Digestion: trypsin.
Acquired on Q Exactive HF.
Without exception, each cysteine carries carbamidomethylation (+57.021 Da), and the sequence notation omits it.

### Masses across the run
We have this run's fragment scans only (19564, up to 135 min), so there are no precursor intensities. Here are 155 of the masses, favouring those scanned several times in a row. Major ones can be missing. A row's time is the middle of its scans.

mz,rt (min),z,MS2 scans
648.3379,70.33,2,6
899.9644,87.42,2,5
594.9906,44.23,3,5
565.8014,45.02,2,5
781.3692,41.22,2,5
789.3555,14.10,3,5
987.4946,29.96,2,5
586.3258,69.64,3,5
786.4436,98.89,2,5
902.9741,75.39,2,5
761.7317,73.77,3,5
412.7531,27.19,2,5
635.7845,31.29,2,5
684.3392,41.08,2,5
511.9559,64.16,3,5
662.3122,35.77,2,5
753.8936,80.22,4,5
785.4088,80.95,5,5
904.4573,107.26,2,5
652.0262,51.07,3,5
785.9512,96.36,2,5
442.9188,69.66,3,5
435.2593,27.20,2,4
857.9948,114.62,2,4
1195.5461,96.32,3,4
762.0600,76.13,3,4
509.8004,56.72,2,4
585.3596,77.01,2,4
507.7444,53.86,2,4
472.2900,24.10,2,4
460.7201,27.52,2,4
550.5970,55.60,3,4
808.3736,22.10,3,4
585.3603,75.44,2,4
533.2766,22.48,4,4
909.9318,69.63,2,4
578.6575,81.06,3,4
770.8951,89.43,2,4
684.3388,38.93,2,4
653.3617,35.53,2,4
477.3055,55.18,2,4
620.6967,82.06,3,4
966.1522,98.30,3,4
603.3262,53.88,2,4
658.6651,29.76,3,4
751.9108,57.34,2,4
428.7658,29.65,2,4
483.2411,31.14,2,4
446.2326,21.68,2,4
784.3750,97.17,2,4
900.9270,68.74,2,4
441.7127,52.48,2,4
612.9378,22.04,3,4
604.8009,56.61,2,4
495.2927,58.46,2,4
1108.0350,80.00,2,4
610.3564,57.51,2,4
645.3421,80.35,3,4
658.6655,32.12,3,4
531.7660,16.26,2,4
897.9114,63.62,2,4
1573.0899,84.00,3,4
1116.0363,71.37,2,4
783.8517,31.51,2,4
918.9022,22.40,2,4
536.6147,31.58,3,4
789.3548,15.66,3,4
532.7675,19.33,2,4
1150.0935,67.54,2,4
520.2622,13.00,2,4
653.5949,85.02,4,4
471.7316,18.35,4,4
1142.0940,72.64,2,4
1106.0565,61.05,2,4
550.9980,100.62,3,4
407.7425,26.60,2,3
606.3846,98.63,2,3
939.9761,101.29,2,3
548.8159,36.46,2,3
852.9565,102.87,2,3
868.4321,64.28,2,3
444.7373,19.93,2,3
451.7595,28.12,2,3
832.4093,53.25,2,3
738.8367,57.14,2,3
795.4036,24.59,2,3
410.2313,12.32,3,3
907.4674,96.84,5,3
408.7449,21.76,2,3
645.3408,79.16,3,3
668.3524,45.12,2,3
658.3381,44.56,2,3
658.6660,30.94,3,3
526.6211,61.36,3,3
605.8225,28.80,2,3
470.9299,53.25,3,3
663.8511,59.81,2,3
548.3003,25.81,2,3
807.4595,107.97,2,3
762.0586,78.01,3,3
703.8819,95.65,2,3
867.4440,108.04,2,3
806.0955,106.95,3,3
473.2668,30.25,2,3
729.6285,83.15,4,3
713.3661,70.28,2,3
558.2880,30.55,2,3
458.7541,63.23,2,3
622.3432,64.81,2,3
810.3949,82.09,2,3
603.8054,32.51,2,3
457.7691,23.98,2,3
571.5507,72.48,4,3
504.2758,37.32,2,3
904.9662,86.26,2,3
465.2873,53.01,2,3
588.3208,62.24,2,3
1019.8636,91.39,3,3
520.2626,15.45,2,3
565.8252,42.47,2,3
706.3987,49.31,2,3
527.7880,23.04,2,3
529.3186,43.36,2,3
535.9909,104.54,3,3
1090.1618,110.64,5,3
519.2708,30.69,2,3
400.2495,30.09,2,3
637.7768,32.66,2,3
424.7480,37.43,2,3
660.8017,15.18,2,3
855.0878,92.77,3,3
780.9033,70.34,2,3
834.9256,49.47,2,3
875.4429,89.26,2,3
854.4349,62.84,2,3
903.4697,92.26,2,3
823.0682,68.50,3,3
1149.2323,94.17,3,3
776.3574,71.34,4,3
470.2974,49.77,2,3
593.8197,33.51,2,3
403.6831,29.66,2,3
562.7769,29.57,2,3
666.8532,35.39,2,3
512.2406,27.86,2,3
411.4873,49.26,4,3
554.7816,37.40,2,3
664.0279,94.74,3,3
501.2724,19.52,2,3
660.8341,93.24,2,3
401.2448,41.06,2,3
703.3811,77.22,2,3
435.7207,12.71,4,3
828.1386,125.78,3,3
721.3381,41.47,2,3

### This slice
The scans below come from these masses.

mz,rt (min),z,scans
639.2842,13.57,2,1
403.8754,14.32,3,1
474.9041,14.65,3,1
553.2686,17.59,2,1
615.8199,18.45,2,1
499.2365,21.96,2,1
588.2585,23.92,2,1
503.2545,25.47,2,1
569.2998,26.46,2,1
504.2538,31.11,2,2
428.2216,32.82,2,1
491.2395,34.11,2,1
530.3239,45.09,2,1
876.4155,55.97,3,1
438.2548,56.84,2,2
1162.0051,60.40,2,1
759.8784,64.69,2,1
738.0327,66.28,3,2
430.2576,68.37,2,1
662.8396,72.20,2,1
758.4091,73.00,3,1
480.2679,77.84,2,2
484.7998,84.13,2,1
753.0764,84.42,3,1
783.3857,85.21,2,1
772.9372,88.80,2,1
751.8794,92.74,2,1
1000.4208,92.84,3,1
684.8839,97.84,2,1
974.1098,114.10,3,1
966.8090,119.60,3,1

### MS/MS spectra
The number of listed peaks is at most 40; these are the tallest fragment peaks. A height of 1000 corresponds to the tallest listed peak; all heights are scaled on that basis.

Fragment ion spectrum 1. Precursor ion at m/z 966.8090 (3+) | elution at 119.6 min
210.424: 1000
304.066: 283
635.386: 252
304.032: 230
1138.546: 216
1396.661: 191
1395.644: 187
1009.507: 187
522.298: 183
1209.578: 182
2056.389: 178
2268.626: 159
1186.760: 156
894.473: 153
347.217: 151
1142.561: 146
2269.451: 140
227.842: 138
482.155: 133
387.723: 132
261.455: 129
First choice: VLELTEAEQTFELDAAEDCVLSFLR
Confidence in the match: 0.90
Also possible: -
Labelled peaks:
522.298	y4
635.386	y5
894.473	y7
1009.507	y8
1138.546	y9
1209.578	y10
1395.644	y12

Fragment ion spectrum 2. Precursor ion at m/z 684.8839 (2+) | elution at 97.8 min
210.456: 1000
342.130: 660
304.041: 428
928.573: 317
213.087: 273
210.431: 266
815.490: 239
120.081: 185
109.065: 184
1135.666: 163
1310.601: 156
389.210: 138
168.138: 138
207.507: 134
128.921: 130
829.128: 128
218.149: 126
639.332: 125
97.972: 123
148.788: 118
First choice: DPEVLEELLLAK
Confidence in the match: 0.90
Also possible: -
Labelled peaks:
213.087	b2
218.149	y2
342.130	b3
815.490	y7
928.573	y8

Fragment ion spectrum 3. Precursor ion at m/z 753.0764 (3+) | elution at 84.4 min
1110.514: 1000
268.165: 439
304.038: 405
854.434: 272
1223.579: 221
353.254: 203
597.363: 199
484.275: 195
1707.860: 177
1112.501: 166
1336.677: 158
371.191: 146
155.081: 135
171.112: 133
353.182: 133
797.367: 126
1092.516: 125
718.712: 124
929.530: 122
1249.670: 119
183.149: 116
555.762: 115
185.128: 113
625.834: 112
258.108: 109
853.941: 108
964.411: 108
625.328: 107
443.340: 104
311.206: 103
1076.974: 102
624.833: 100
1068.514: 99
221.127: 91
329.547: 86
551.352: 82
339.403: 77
First choice: AVGPLIPSSVIIPTDMKDFEK
Confidence in the match: 0.90
Also possible: -
Labelled peaks:
171.112	b2
268.165	internal GPL
371.191	internal PSSV
484.275	internal PSSVI
551.352	b6
555.762	y9 2+
597.363	internal PSSVII
853.941	y15 2+
1092.516	y9-H2O
1110.514	y9
1223.579	y10
1336.677	y11

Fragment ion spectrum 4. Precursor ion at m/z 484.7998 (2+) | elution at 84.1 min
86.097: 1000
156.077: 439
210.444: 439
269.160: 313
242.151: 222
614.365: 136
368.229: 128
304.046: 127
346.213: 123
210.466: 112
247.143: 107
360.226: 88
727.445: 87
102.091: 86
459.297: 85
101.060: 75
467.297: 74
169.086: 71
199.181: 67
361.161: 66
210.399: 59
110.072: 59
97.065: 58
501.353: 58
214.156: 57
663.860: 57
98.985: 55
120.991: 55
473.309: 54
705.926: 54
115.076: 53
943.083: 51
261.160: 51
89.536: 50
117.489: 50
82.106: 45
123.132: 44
First choice: AGILFVVLH
Confidence in the match: 0.99
Also possible: -
Labelled peaks:
86.097	immonium L/I
110.072	immonium H
156.077	y1
214.156	a3
242.151	b3
247.143	internal FV
261.160	internal LF
269.160	y2
346.213	internal FVV
360.226	internal LFV
368.229	y3
459.297	internal LFVV
467.297	y4
473.309	internal ILFV
614.365	y5
727.445	y6

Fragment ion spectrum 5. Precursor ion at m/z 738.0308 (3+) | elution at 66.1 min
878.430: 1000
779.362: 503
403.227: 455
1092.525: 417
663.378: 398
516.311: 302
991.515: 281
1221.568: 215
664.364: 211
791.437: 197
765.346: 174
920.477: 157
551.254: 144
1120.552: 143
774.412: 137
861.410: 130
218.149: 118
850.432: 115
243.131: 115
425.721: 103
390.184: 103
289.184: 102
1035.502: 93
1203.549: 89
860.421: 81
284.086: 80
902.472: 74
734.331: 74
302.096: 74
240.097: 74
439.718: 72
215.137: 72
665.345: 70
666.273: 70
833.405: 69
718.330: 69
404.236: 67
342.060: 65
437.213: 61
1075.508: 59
First choice: unidentified
Part of the spectrum fits: LGEHNIDVLEGNEQFINAAK (3+), giving y2 218.149, y3 289.184, y4 403.227, b4 437.213, y5 516.311, b5 551.254, y6 663.378, y7 791.437, b9 991.515

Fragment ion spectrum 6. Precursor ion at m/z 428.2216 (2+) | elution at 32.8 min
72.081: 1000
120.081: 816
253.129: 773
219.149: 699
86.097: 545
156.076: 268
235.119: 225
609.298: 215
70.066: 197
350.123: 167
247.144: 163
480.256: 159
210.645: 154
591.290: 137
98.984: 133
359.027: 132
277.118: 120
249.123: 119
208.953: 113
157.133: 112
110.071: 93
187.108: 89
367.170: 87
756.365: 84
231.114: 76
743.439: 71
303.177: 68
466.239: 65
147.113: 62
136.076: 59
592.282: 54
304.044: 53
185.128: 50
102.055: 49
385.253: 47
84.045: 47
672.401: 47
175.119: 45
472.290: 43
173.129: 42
First choice: EFLYGAR
Confidence in the match: 0.90
Also possible: -
Labelled peaks:
84.045	immonium E-H2O
86.097	immonium L/I
102.055	a1
120.081	immonium F
136.076	immonium Y
175.119	y1
249.123	a2
277.118	b2
303.177	y3
466.239	y4
592.282	b5-H2O

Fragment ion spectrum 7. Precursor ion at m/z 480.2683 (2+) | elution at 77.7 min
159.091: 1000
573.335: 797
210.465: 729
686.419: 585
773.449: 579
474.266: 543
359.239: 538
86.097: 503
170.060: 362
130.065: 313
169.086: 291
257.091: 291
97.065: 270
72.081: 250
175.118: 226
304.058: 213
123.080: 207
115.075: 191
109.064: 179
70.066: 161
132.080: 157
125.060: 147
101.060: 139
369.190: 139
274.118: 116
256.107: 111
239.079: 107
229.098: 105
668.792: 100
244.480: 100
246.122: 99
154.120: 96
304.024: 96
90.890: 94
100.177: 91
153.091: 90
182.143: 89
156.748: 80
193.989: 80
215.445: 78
First choice: WSIVDALR
Confidence in the match: 0.99
Also possible: -
Labelled peaks:
72.081	immonium V
86.097	immonium L/I
159.091	immonium W
175.118	y1
246.122	a2
256.107	b2-H2O
274.118	b2
359.239	y3
369.190	b3-H2O
474.266	y4
573.335	y5
686.419	y6
773.449	y7

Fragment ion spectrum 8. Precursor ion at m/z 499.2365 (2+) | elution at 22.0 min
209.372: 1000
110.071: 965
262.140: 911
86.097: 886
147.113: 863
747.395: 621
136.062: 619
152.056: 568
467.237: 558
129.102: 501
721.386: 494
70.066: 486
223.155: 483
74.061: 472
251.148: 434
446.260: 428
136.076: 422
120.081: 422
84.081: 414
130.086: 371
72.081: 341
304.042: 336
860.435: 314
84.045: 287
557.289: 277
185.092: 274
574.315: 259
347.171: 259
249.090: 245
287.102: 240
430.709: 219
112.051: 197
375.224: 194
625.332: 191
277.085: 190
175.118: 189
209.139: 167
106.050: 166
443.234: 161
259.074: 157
First choice: M[Oxidation]EFQAIDK
Confidence in the match: 0.99
Also possible: -
Labelled peaks:
84.045	immonium E-H2O
84.081	immonium K-NH3
86.097	immonium L/I
120.081	immonium F
129.102	y1-H2O
130.086	y1-NH3
147.113	y1
249.090	a2
259.074	b2-H2O
262.140	y2
277.085	b2
347.171	internal FQA
375.224	y3
446.260	y4
467.237	parent-CH4SO 2+
557.289	y5-NH3
574.315	y5
721.386	y6

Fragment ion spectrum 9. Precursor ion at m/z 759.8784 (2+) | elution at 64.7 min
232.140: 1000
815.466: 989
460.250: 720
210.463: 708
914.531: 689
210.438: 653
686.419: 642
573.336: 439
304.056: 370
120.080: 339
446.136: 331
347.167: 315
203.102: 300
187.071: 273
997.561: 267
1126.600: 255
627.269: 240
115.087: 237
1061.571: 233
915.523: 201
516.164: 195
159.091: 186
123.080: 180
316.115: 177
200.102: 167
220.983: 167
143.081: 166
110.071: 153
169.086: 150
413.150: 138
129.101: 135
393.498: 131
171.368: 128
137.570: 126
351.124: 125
First choice: AAGEEM[Oxidation]VELILDGR
Confidence in the match: 0.99
Also possible: -
Labelled peaks:
115.087	a2
143.081	b2
187.071	internal GE
200.102	b3
232.140	y2
316.115	internal GEE
347.167	y3
460.250	y4
573.336	y5
686.419	y6
815.466	y7
914.531	y8
997.561	y9-CH4SO
1061.571	y9

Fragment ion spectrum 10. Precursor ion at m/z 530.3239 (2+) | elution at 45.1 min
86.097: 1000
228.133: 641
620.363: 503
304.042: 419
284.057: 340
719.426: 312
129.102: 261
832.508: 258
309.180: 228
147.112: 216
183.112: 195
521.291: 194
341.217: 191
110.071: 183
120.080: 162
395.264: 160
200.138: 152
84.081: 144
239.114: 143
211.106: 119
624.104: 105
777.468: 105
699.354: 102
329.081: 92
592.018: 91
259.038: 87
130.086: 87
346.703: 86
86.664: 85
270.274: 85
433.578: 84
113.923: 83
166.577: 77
First choice: LNIVVSSSLK
Confidence in the match: 0.99
Also possible: -
Labelled peaks:
84.081	immonium K-NH3
86.097	immonium L/I
129.102	y1-H2O
130.086	y1-NH3
147.112	y1
200.138	a2
211.106	b2-NH3
228.133	b2
341.217	b3
521.291	y5
620.363	y6
719.426	y7
832.508	y8

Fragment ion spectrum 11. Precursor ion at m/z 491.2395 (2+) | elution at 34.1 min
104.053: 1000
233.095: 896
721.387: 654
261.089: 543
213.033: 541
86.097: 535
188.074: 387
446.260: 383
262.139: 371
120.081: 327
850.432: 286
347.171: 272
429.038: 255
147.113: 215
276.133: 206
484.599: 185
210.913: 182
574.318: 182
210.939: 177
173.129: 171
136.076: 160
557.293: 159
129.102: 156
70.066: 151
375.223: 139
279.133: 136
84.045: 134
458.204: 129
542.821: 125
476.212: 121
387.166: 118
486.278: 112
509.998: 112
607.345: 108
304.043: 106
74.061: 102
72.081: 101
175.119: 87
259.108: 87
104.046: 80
Against scan 8, the neutral mass is about 15.99 Da lighter. The peaks in common include that scan's y1, y2, y3, y4, y5 and y6. Moved by the same mass: scan 8's b2 to 261.089.
First choice: MEFQAIDK
Confidence in the match: 0.99
Also possible: -
Labelled peaks:
84.045	immonium E-H2O
86.097	immonium L/I
104.053	immonium M
120.081	immonium F
129.102	y1-H2O
147.113	y1
233.095	a2
261.089	b2
262.139	y2
276.133	internal FQ
347.171	internal FQA
375.223	y3
446.260	y4
476.212	internal EFQA
557.293	y5-NH3
574.318	y5
721.387	y6
850.432	y7

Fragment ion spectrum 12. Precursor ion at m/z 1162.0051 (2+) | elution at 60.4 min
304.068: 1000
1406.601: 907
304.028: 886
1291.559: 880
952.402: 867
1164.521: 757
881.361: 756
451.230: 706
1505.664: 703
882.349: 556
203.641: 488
First choice: GLEGGAADM[Oxidation]VDEPLAGEEDFER
Confidence in the match: 0.90
Also possible: -
Labelled peaks:
451.230	y3
881.361	y7
952.402	y8
1291.559	y11
1406.601	y12
1505.664	y13

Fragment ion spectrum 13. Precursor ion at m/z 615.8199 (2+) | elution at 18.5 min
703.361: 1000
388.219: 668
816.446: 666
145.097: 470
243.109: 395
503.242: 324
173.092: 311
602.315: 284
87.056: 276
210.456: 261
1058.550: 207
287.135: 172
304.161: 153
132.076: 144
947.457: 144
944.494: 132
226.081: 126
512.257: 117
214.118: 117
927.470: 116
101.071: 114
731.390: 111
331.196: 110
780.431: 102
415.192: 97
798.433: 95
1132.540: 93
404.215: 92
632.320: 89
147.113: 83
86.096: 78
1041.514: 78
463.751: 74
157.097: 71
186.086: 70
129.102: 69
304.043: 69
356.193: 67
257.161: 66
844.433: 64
First choice: TANQLTVDGPSK
Confidence in the match: 0.99
Also possible: -
Labelled peaks:
86.096	immonium L/I
87.056	immonium N
101.071	immonium Q
129.102	y1-H2O
145.097	a2
147.113	y1
173.092	b2
186.086	internal AN
243.109	internal NQ
287.135	b3
331.196	y3
356.193	internal NQL
388.219	y4
415.192	b4
463.751	y9-H2O 2+
503.242	y5
602.315	y6
703.361	y7
798.433	y8-H2O
816.446	y8
927.470	y9-NH3
944.494	y9
1041.514	y10-NH3
1058.550	y10

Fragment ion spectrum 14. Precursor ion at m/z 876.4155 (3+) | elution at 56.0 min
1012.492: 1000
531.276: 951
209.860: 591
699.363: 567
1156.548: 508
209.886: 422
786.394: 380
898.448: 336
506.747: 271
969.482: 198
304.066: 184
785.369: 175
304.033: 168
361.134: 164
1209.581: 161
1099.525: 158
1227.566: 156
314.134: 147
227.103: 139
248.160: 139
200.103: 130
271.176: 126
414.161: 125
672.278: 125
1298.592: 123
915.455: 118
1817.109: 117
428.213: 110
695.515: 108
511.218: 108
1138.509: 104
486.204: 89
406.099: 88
First choice: AGAVEEDLLASSDAAAGSPESPAPGETK
Confidence in the match: 0.99
Also possible: -
Labelled peaks:
200.103	b3
227.103	internal PE
248.160	y2
314.134	internal SPE
361.134	internal ASSD
428.213	b5
506.747	y10 2+
531.276	y5
672.278	b7
699.363	y7
785.369	b8
786.394	y8
898.448	b9
915.455	y9
969.482	b10
1012.492	y10
1099.525	y11
1156.548	y12
1209.581	y13-H2O
1227.566	y13

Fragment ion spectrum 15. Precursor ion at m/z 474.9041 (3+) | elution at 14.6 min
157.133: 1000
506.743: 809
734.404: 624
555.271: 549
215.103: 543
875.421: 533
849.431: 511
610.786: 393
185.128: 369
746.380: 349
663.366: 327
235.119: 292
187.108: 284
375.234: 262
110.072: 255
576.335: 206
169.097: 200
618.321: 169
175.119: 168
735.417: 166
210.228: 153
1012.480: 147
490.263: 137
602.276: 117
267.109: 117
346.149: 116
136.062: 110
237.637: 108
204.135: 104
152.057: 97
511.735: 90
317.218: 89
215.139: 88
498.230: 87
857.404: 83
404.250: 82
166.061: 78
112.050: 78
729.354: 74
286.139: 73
First choice: ALEPHEQQDSLR
Confidence in the match: 0.99
Also possible: -
Labelled peaks:
110.072	immonium H
157.133	a2
175.119	y1
185.128	b2
235.119	internal PH
267.109	internal HE
375.234	y3
490.263	y4
498.230	y8-NH3 2+
506.743	y8 2+
555.271	y9 2+
610.786	y10-H2O 2+
618.321	y5
729.354	y6-NH3
746.380	y6
857.404	y7-H2O
875.421	y7
1012.480	y8

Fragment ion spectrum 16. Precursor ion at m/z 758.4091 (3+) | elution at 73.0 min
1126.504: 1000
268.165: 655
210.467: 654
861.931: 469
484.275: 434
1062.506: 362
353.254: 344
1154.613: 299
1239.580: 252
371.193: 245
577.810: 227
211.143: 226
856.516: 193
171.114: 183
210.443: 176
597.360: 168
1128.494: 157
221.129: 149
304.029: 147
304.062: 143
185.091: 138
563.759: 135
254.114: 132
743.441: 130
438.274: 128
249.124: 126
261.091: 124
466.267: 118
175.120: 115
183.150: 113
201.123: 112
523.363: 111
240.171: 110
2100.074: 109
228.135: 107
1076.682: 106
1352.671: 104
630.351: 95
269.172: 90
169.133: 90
Relative to scan 3, this peptide measures about 16.00 Da heavier. Shared peaks include scan 3's b2. Shifted by that mass, divided by the ion's charge: scan 3's y9 to 1126.504, y9 2+ to 563.759, y10 to 1239.580, y11 to 1352.671, y15 2+ to 861.931.
First choice: AVGPLIPSSVIIPTDM[Oxidation]KDFEK
Confidence in the match: 0.90
Also possible: -
Labelled peaks:
171.114	b2
228.135	b3
268.165	internal GPL
371.193	internal PSSV
438.274	b5
484.275	internal PSSVI
563.759	y9 2+
597.360	internal PSSVII
861.931	y15 2+
1062.506	y9-CH4SO
1126.504	y9
1239.580	y10
1352.671	y11

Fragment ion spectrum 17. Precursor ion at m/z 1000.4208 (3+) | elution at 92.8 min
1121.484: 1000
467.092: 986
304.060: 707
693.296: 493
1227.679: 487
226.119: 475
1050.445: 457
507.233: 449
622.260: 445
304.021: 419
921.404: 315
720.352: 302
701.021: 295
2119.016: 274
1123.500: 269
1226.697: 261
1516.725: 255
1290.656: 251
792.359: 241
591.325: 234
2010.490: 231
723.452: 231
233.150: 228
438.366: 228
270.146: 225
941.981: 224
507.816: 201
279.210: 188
First choice: GDTEAQSGTGDDSDFPQAVAEEVADMSGGR
Confidence in the match: 0.90
Also possible: -
Labelled peaks:
507.233	y5
622.260	y6
693.296	y7
792.359	y8
921.404	y9
1050.445	y10
1121.484	y11

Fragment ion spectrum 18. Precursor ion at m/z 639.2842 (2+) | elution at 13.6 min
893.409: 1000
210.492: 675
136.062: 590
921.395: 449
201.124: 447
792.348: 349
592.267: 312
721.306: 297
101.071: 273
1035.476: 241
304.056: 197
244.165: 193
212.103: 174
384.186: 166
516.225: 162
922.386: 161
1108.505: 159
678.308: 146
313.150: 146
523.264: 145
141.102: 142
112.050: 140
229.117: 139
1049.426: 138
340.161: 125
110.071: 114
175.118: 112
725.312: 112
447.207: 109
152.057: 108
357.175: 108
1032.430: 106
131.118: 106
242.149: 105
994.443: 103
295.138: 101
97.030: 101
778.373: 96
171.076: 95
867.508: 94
First choice: DLQEAESNSER
Confidence in the match: 0.99
Also possible: -
Labelled peaks:
101.071	immonium Q
175.118	y1
201.124	a2
229.117	b2
357.175	b3
516.225	y9-H2O 2+
592.267	y5
721.306	y6
792.348	y7
921.395	y8

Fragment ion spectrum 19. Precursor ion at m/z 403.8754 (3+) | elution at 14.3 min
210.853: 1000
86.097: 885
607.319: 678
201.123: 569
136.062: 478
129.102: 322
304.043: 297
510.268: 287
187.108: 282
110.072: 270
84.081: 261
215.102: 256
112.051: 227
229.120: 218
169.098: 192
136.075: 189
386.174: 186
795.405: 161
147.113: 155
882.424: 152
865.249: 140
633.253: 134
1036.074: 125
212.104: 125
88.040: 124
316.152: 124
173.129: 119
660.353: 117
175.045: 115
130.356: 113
First choice: VDLSSTPPHEK
Confidence in the match: 0.99
Also possible: -
Labelled peaks:
84.081	immonium K-NH3
86.097	immonium L/I
88.040	immonium D
110.072	immonium H
129.102	y1-H2O
147.113	y1
187.108	a2
215.102	b2
316.152	internal DLS
510.268	y4
607.319	y5
795.405	y7
882.424	y8

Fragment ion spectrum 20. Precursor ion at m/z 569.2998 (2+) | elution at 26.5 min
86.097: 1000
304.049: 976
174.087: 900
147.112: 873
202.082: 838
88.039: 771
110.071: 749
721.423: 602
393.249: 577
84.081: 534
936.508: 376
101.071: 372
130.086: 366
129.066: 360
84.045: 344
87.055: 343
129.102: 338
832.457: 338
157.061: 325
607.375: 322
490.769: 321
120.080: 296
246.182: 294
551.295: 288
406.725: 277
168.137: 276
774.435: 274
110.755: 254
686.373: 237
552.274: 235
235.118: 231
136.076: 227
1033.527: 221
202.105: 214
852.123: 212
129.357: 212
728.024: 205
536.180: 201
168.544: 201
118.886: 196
First choice: NSSQNTLFVK
Confidence in the match: 0.99
Also possible: -
Labelled peaks:
84.045	immonium Q-NH3
84.081	immonium K-NH3
86.097	immonium L/I
87.055	a1
101.071	immonium Q
120.080	immonium F
129.102	y1-H2O
130.086	y1-NH3
147.112	y1
174.087	a2
202.082	b2
246.182	y2
393.249	y3
607.375	y5
721.423	y6
832.457	y7-NH3
936.508	y8

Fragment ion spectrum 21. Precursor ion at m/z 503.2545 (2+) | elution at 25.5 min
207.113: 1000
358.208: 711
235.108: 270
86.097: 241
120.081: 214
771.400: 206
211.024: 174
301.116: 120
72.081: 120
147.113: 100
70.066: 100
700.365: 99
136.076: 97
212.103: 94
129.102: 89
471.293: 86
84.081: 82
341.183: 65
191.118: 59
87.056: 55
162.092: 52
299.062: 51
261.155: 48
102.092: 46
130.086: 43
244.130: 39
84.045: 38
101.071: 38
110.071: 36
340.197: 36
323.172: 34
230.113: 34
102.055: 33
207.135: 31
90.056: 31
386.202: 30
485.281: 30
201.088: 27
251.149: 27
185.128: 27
First choice: SFANDIPNK
Confidence in the match: 0.99
Also possible: -
Labelled peaks:
70.066	immonium P
84.081	immonium K-NH3
86.097	immonium L/I
87.056	immonium N
120.081	immonium F
129.102	y1-H2O
130.086	y1-NH3
147.113	y1
207.113	a2
212.103	internal PN
235.108	b2
244.130	y2-NH3
261.155	y2
301.116	internal AND
340.197	y3-H2O
341.183	y3-NH3
358.208	y3
386.202	y7 2+
471.293	y4
700.365	y6
771.400	y7

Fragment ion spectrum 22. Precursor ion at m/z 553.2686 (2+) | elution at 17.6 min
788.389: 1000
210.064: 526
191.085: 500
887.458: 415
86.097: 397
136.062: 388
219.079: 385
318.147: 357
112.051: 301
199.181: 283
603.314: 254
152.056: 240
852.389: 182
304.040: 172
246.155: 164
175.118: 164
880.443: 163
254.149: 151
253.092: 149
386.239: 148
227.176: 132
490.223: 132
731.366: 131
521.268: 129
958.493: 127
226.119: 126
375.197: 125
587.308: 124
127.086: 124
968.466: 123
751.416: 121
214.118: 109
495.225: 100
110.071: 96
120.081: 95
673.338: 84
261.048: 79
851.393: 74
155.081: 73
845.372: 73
First choice: M[Oxidation]AVGQLDEAR
Confidence in the match: 0.99
Also possible: -
Labelled peaks:
86.097	immonium L/I
155.081	b2-CH4SO
175.118	y1
191.085	a2
219.079	b2
246.155	y2
254.149	b3-CH4SO
318.147	b3
375.197	y3
490.223	y4
521.268	parent-CH4SO 2+
603.314	y5
731.366	y6
788.389	y7
887.458	y8
958.493	y9

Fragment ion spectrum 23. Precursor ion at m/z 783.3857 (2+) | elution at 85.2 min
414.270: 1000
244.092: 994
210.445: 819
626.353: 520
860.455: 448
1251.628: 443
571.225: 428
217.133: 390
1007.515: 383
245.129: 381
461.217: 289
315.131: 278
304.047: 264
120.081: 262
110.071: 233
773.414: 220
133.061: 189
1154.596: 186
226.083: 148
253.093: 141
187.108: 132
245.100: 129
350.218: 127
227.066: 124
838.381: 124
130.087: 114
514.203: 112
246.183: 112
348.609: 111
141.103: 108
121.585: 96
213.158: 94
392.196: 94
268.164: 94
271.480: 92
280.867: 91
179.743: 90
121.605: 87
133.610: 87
First choice: DQAPFFSFPDPAVK
Confidence in the match: 0.99
Also possible: -
Labelled peaks:
120.081	immonium F
130.087	y1-NH3
217.133	internal PF-CO
226.083	b2-H2O
227.066	b2-NH3
244.092	b2
245.129	internal PF
246.183	y2
268.164	internal PAV
315.131	b3
392.196	internal PFF
414.270	y4
626.353	y6
773.414	y7
860.455	y8
1007.515	y9
1154.596	y10
1251.628	y11

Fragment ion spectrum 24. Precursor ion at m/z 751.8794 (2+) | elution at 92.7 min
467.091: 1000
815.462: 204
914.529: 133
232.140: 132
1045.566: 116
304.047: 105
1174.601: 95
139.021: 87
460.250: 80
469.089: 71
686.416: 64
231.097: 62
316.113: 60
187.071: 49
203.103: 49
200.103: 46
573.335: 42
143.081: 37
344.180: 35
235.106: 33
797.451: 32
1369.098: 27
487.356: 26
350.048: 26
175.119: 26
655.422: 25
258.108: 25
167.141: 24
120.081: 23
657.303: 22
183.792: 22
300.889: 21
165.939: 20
Against scan 9, the neutral mass is about 16.00 Da lighter. Recurring here: scan 9's b2, b3, y2, y4, y5, y6, y7 and y8. Shifted by that mass: scan 9's y9 to 1045.566.
First choice: AAGEEMVELILDGR
Confidence in the match: 0.99
Also possible: -
Labelled peaks:
143.081	b2
175.119	y1
200.103	b3
232.140	y2
258.108	internal AGE
316.113	internal GEE
460.250	y4
573.335	y5
686.416	y6
797.451	y7-H2O
815.462	y7
914.529	y8
1045.566	y9
1174.601	y10

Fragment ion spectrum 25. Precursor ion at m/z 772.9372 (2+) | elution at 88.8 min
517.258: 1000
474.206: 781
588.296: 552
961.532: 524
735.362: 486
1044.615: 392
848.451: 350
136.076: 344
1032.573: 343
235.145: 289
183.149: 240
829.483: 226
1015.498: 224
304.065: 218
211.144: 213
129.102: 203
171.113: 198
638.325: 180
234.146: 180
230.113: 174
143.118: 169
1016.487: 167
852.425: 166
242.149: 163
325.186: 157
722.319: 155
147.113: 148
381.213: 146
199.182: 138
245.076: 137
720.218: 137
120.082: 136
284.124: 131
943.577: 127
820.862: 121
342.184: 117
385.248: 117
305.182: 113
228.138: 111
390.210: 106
First choice: GLLTQALLFAPDASK
Confidence in the match: 0.99
Also possible: -
Labelled peaks:
120.082	immonium F
129.102	y1-H2O
143.118	a2
147.113	y1
171.113	b2
230.113	internal TQ
234.146	y2
284.124	internal APD
305.182	y3
385.248	b4
517.258	y5
588.296	y6
735.362	y7
848.451	y8
961.532	y9
1032.573	y10

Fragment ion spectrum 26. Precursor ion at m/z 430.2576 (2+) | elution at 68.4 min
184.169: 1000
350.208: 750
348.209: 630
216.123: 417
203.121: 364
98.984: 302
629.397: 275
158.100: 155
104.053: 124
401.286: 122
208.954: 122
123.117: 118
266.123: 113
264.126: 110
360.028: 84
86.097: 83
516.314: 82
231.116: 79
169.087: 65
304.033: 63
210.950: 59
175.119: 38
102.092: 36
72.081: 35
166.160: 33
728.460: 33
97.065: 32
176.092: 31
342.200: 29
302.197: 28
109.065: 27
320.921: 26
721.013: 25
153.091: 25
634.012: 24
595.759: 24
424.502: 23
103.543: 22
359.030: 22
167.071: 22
First choice: MVLDLLR
Confidence in the match: 0.99
Also possible: -
Labelled peaks:
72.081	immonium V
86.097	immonium L/I
104.053	immonium M
175.119	y1
203.121	a2
231.116	b2
342.200	internal LDL
401.286	y3
516.314	y4
629.397	y5
728.460	y6

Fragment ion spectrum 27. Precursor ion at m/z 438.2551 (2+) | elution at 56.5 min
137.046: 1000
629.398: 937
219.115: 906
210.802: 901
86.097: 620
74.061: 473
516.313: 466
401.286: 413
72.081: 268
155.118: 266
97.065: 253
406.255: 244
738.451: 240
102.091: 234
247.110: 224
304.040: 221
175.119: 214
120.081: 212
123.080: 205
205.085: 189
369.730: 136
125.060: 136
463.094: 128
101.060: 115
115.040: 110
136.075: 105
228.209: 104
Compared with scan 26, the neutral mass is about 16.00 Da heavier. Recurring here: that scan's y1, y3, y4 and y5. Moved by the same mass: scan 26's b2 to 247.110.
First choice: M[Oxidation]VLDLLR
Confidence in the match: 0.98
Also possible: -
Labelled peaks:
72.081	immonium V
86.097	immonium L/I
175.119	y1
219.115	a2
247.110	b2
401.286	y3
406.255	parent-CH4SO 2+
516.313	y4
629.398	y5

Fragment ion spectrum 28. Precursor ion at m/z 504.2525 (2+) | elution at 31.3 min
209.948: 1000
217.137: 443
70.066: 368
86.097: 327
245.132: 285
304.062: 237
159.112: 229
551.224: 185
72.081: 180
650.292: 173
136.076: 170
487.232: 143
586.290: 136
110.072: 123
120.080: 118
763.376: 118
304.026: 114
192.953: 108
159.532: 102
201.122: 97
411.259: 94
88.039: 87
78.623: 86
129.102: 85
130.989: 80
First choice: MLIVGGM[Oxidation]DR
Confidence in the match: 0.90
Also possible: -
Labelled peaks:
72.081	immonium V
86.097	immonium L/I
88.039	immonium D
217.137	a2
245.132	b2
551.224	y5
586.290	y6-CH4SO
650.292	y6
763.376	y7

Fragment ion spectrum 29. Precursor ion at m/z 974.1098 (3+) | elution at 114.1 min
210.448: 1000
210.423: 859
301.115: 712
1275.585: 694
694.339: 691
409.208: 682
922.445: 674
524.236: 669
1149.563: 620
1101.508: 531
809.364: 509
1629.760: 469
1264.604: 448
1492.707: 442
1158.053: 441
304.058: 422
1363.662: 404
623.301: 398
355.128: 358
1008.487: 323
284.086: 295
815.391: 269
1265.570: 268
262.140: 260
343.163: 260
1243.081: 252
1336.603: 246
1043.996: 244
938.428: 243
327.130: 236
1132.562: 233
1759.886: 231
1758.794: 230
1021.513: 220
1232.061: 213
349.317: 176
First choice: GQDASM[Oxidation]LDASAVEHEVDQVLDAVDFDK
Confidence in the match: 0.99
Also possible: -
Labelled peaks:
262.140	y2
284.086	b3-NH3
301.115	b3
343.163	internal VDQ
355.128	b4-NH3
409.208	y3
524.236	y4
623.301	y5
694.339	y6
809.364	y7
815.391	y14 2+
922.445	y8
1008.487	y18 2+
1021.513	y9
1043.996	y19 2+
1101.508	y20 2+
1132.562	y10-NH3
1149.563	y10
1158.053	y21 2+
1264.604	y11
1363.662	y12
1492.707	y13
1629.760	y14
1758.794	y15

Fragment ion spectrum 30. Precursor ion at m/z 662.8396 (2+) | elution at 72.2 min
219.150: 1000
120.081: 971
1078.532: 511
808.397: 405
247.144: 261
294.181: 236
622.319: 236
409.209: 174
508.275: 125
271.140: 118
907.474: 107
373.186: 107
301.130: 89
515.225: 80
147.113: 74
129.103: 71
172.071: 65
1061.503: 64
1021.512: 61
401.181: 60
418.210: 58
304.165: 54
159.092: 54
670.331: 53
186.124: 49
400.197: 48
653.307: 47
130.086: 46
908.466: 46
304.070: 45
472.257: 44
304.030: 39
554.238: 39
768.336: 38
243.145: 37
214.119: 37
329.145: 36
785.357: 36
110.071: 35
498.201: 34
First choice: FVGNVWNVDFK
Confidence in the match: 0.99
Also possible: -
Labelled peaks:
120.081	immonium F
129.103	y1-H2O
130.086	y1-NH3
147.113	y1
159.092	immonium W
172.071	internal GN
186.124	internal NV-CO
214.119	internal NV
219.150	a2
247.144	b2
271.140	internal VGN
294.181	y2
301.130	internal WN
304.165	b3
329.145	internal NVD
400.197	b4-H2O
401.181	b4-NH3
409.209	y3
418.210	b4
508.275	y4
515.225	internal WNVD
622.319	y5
808.397	y6
907.474	y7
1021.512	y8
1061.503	y9-NH3
1078.532	y9

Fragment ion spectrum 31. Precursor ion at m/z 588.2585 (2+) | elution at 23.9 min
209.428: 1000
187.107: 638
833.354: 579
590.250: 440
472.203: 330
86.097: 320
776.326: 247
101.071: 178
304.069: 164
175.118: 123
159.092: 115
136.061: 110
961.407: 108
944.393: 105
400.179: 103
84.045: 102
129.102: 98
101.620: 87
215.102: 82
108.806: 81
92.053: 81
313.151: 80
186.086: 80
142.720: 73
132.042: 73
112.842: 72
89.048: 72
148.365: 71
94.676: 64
First choice: DVQGWGENDR
Confidence in the match: 0.99
Also possible: -
Labelled peaks:
84.045	immonium E-H2O
101.071	immonium Q
159.092	immonium W
175.118	y1
186.086	internal QG
187.107	a2
215.102	b2
400.179	b4
472.203	y8-H2O 2+
590.250	y5
776.326	y6
833.354	y7
944.393	y8-NH3
961.407	y8

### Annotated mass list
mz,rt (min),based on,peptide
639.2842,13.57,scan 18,DLQEAESNSER
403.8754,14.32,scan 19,VDLSSTPPHEK
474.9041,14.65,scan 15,ALEPHEQQDSLR
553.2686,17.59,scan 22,M[Oxidation]AVGQLDEAR
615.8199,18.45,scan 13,TANQLTVDGPSK
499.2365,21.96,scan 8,M[Oxidation]EFQAIDK
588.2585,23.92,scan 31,DVQGWGENDR
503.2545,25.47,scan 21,SFANDIPNK
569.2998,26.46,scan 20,NSSQNTLFVK
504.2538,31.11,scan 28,MLIVGGM[Oxidation]DR
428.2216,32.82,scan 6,EFLYGAR
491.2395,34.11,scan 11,MEFQAIDK
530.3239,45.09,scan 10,LNIVVSSSLK
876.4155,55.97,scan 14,AGAVEEDLLASSDAAAGSPESPAPGETK
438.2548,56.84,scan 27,M[Oxidation]VLDLLR
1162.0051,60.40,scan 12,GLEGGAADM[Oxidation]VDEPLAGEEDFER
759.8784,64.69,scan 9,AAGEEM[Oxidation]VELILDGR
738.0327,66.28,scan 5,unknown
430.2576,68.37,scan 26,MVLDLLR
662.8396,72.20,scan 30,FVGNVWNVDFK
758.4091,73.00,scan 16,AVGPLIPSSVIIPTDM[Oxidation]KDFEK
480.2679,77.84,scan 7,WSIVDALR
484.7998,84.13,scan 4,AGILFVVLH
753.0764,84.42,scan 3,AVGPLIPSSVIIPTDMKDFEK
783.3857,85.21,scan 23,DQAPFFSFPDPAVK
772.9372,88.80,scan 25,GLLTQALLFAPDASK
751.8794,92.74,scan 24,AAGEEMVELILDGR
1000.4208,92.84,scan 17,GDTEAQSGTGDDSDFPQAVAEEVADMSGGR
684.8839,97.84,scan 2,DPEVLEELLLAK
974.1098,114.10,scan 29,GQDASM[Oxidation]LDASAVEHEVDQVLDAVDFDK
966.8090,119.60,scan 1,VLELTEAEQTFELDAAEDCVLSFLR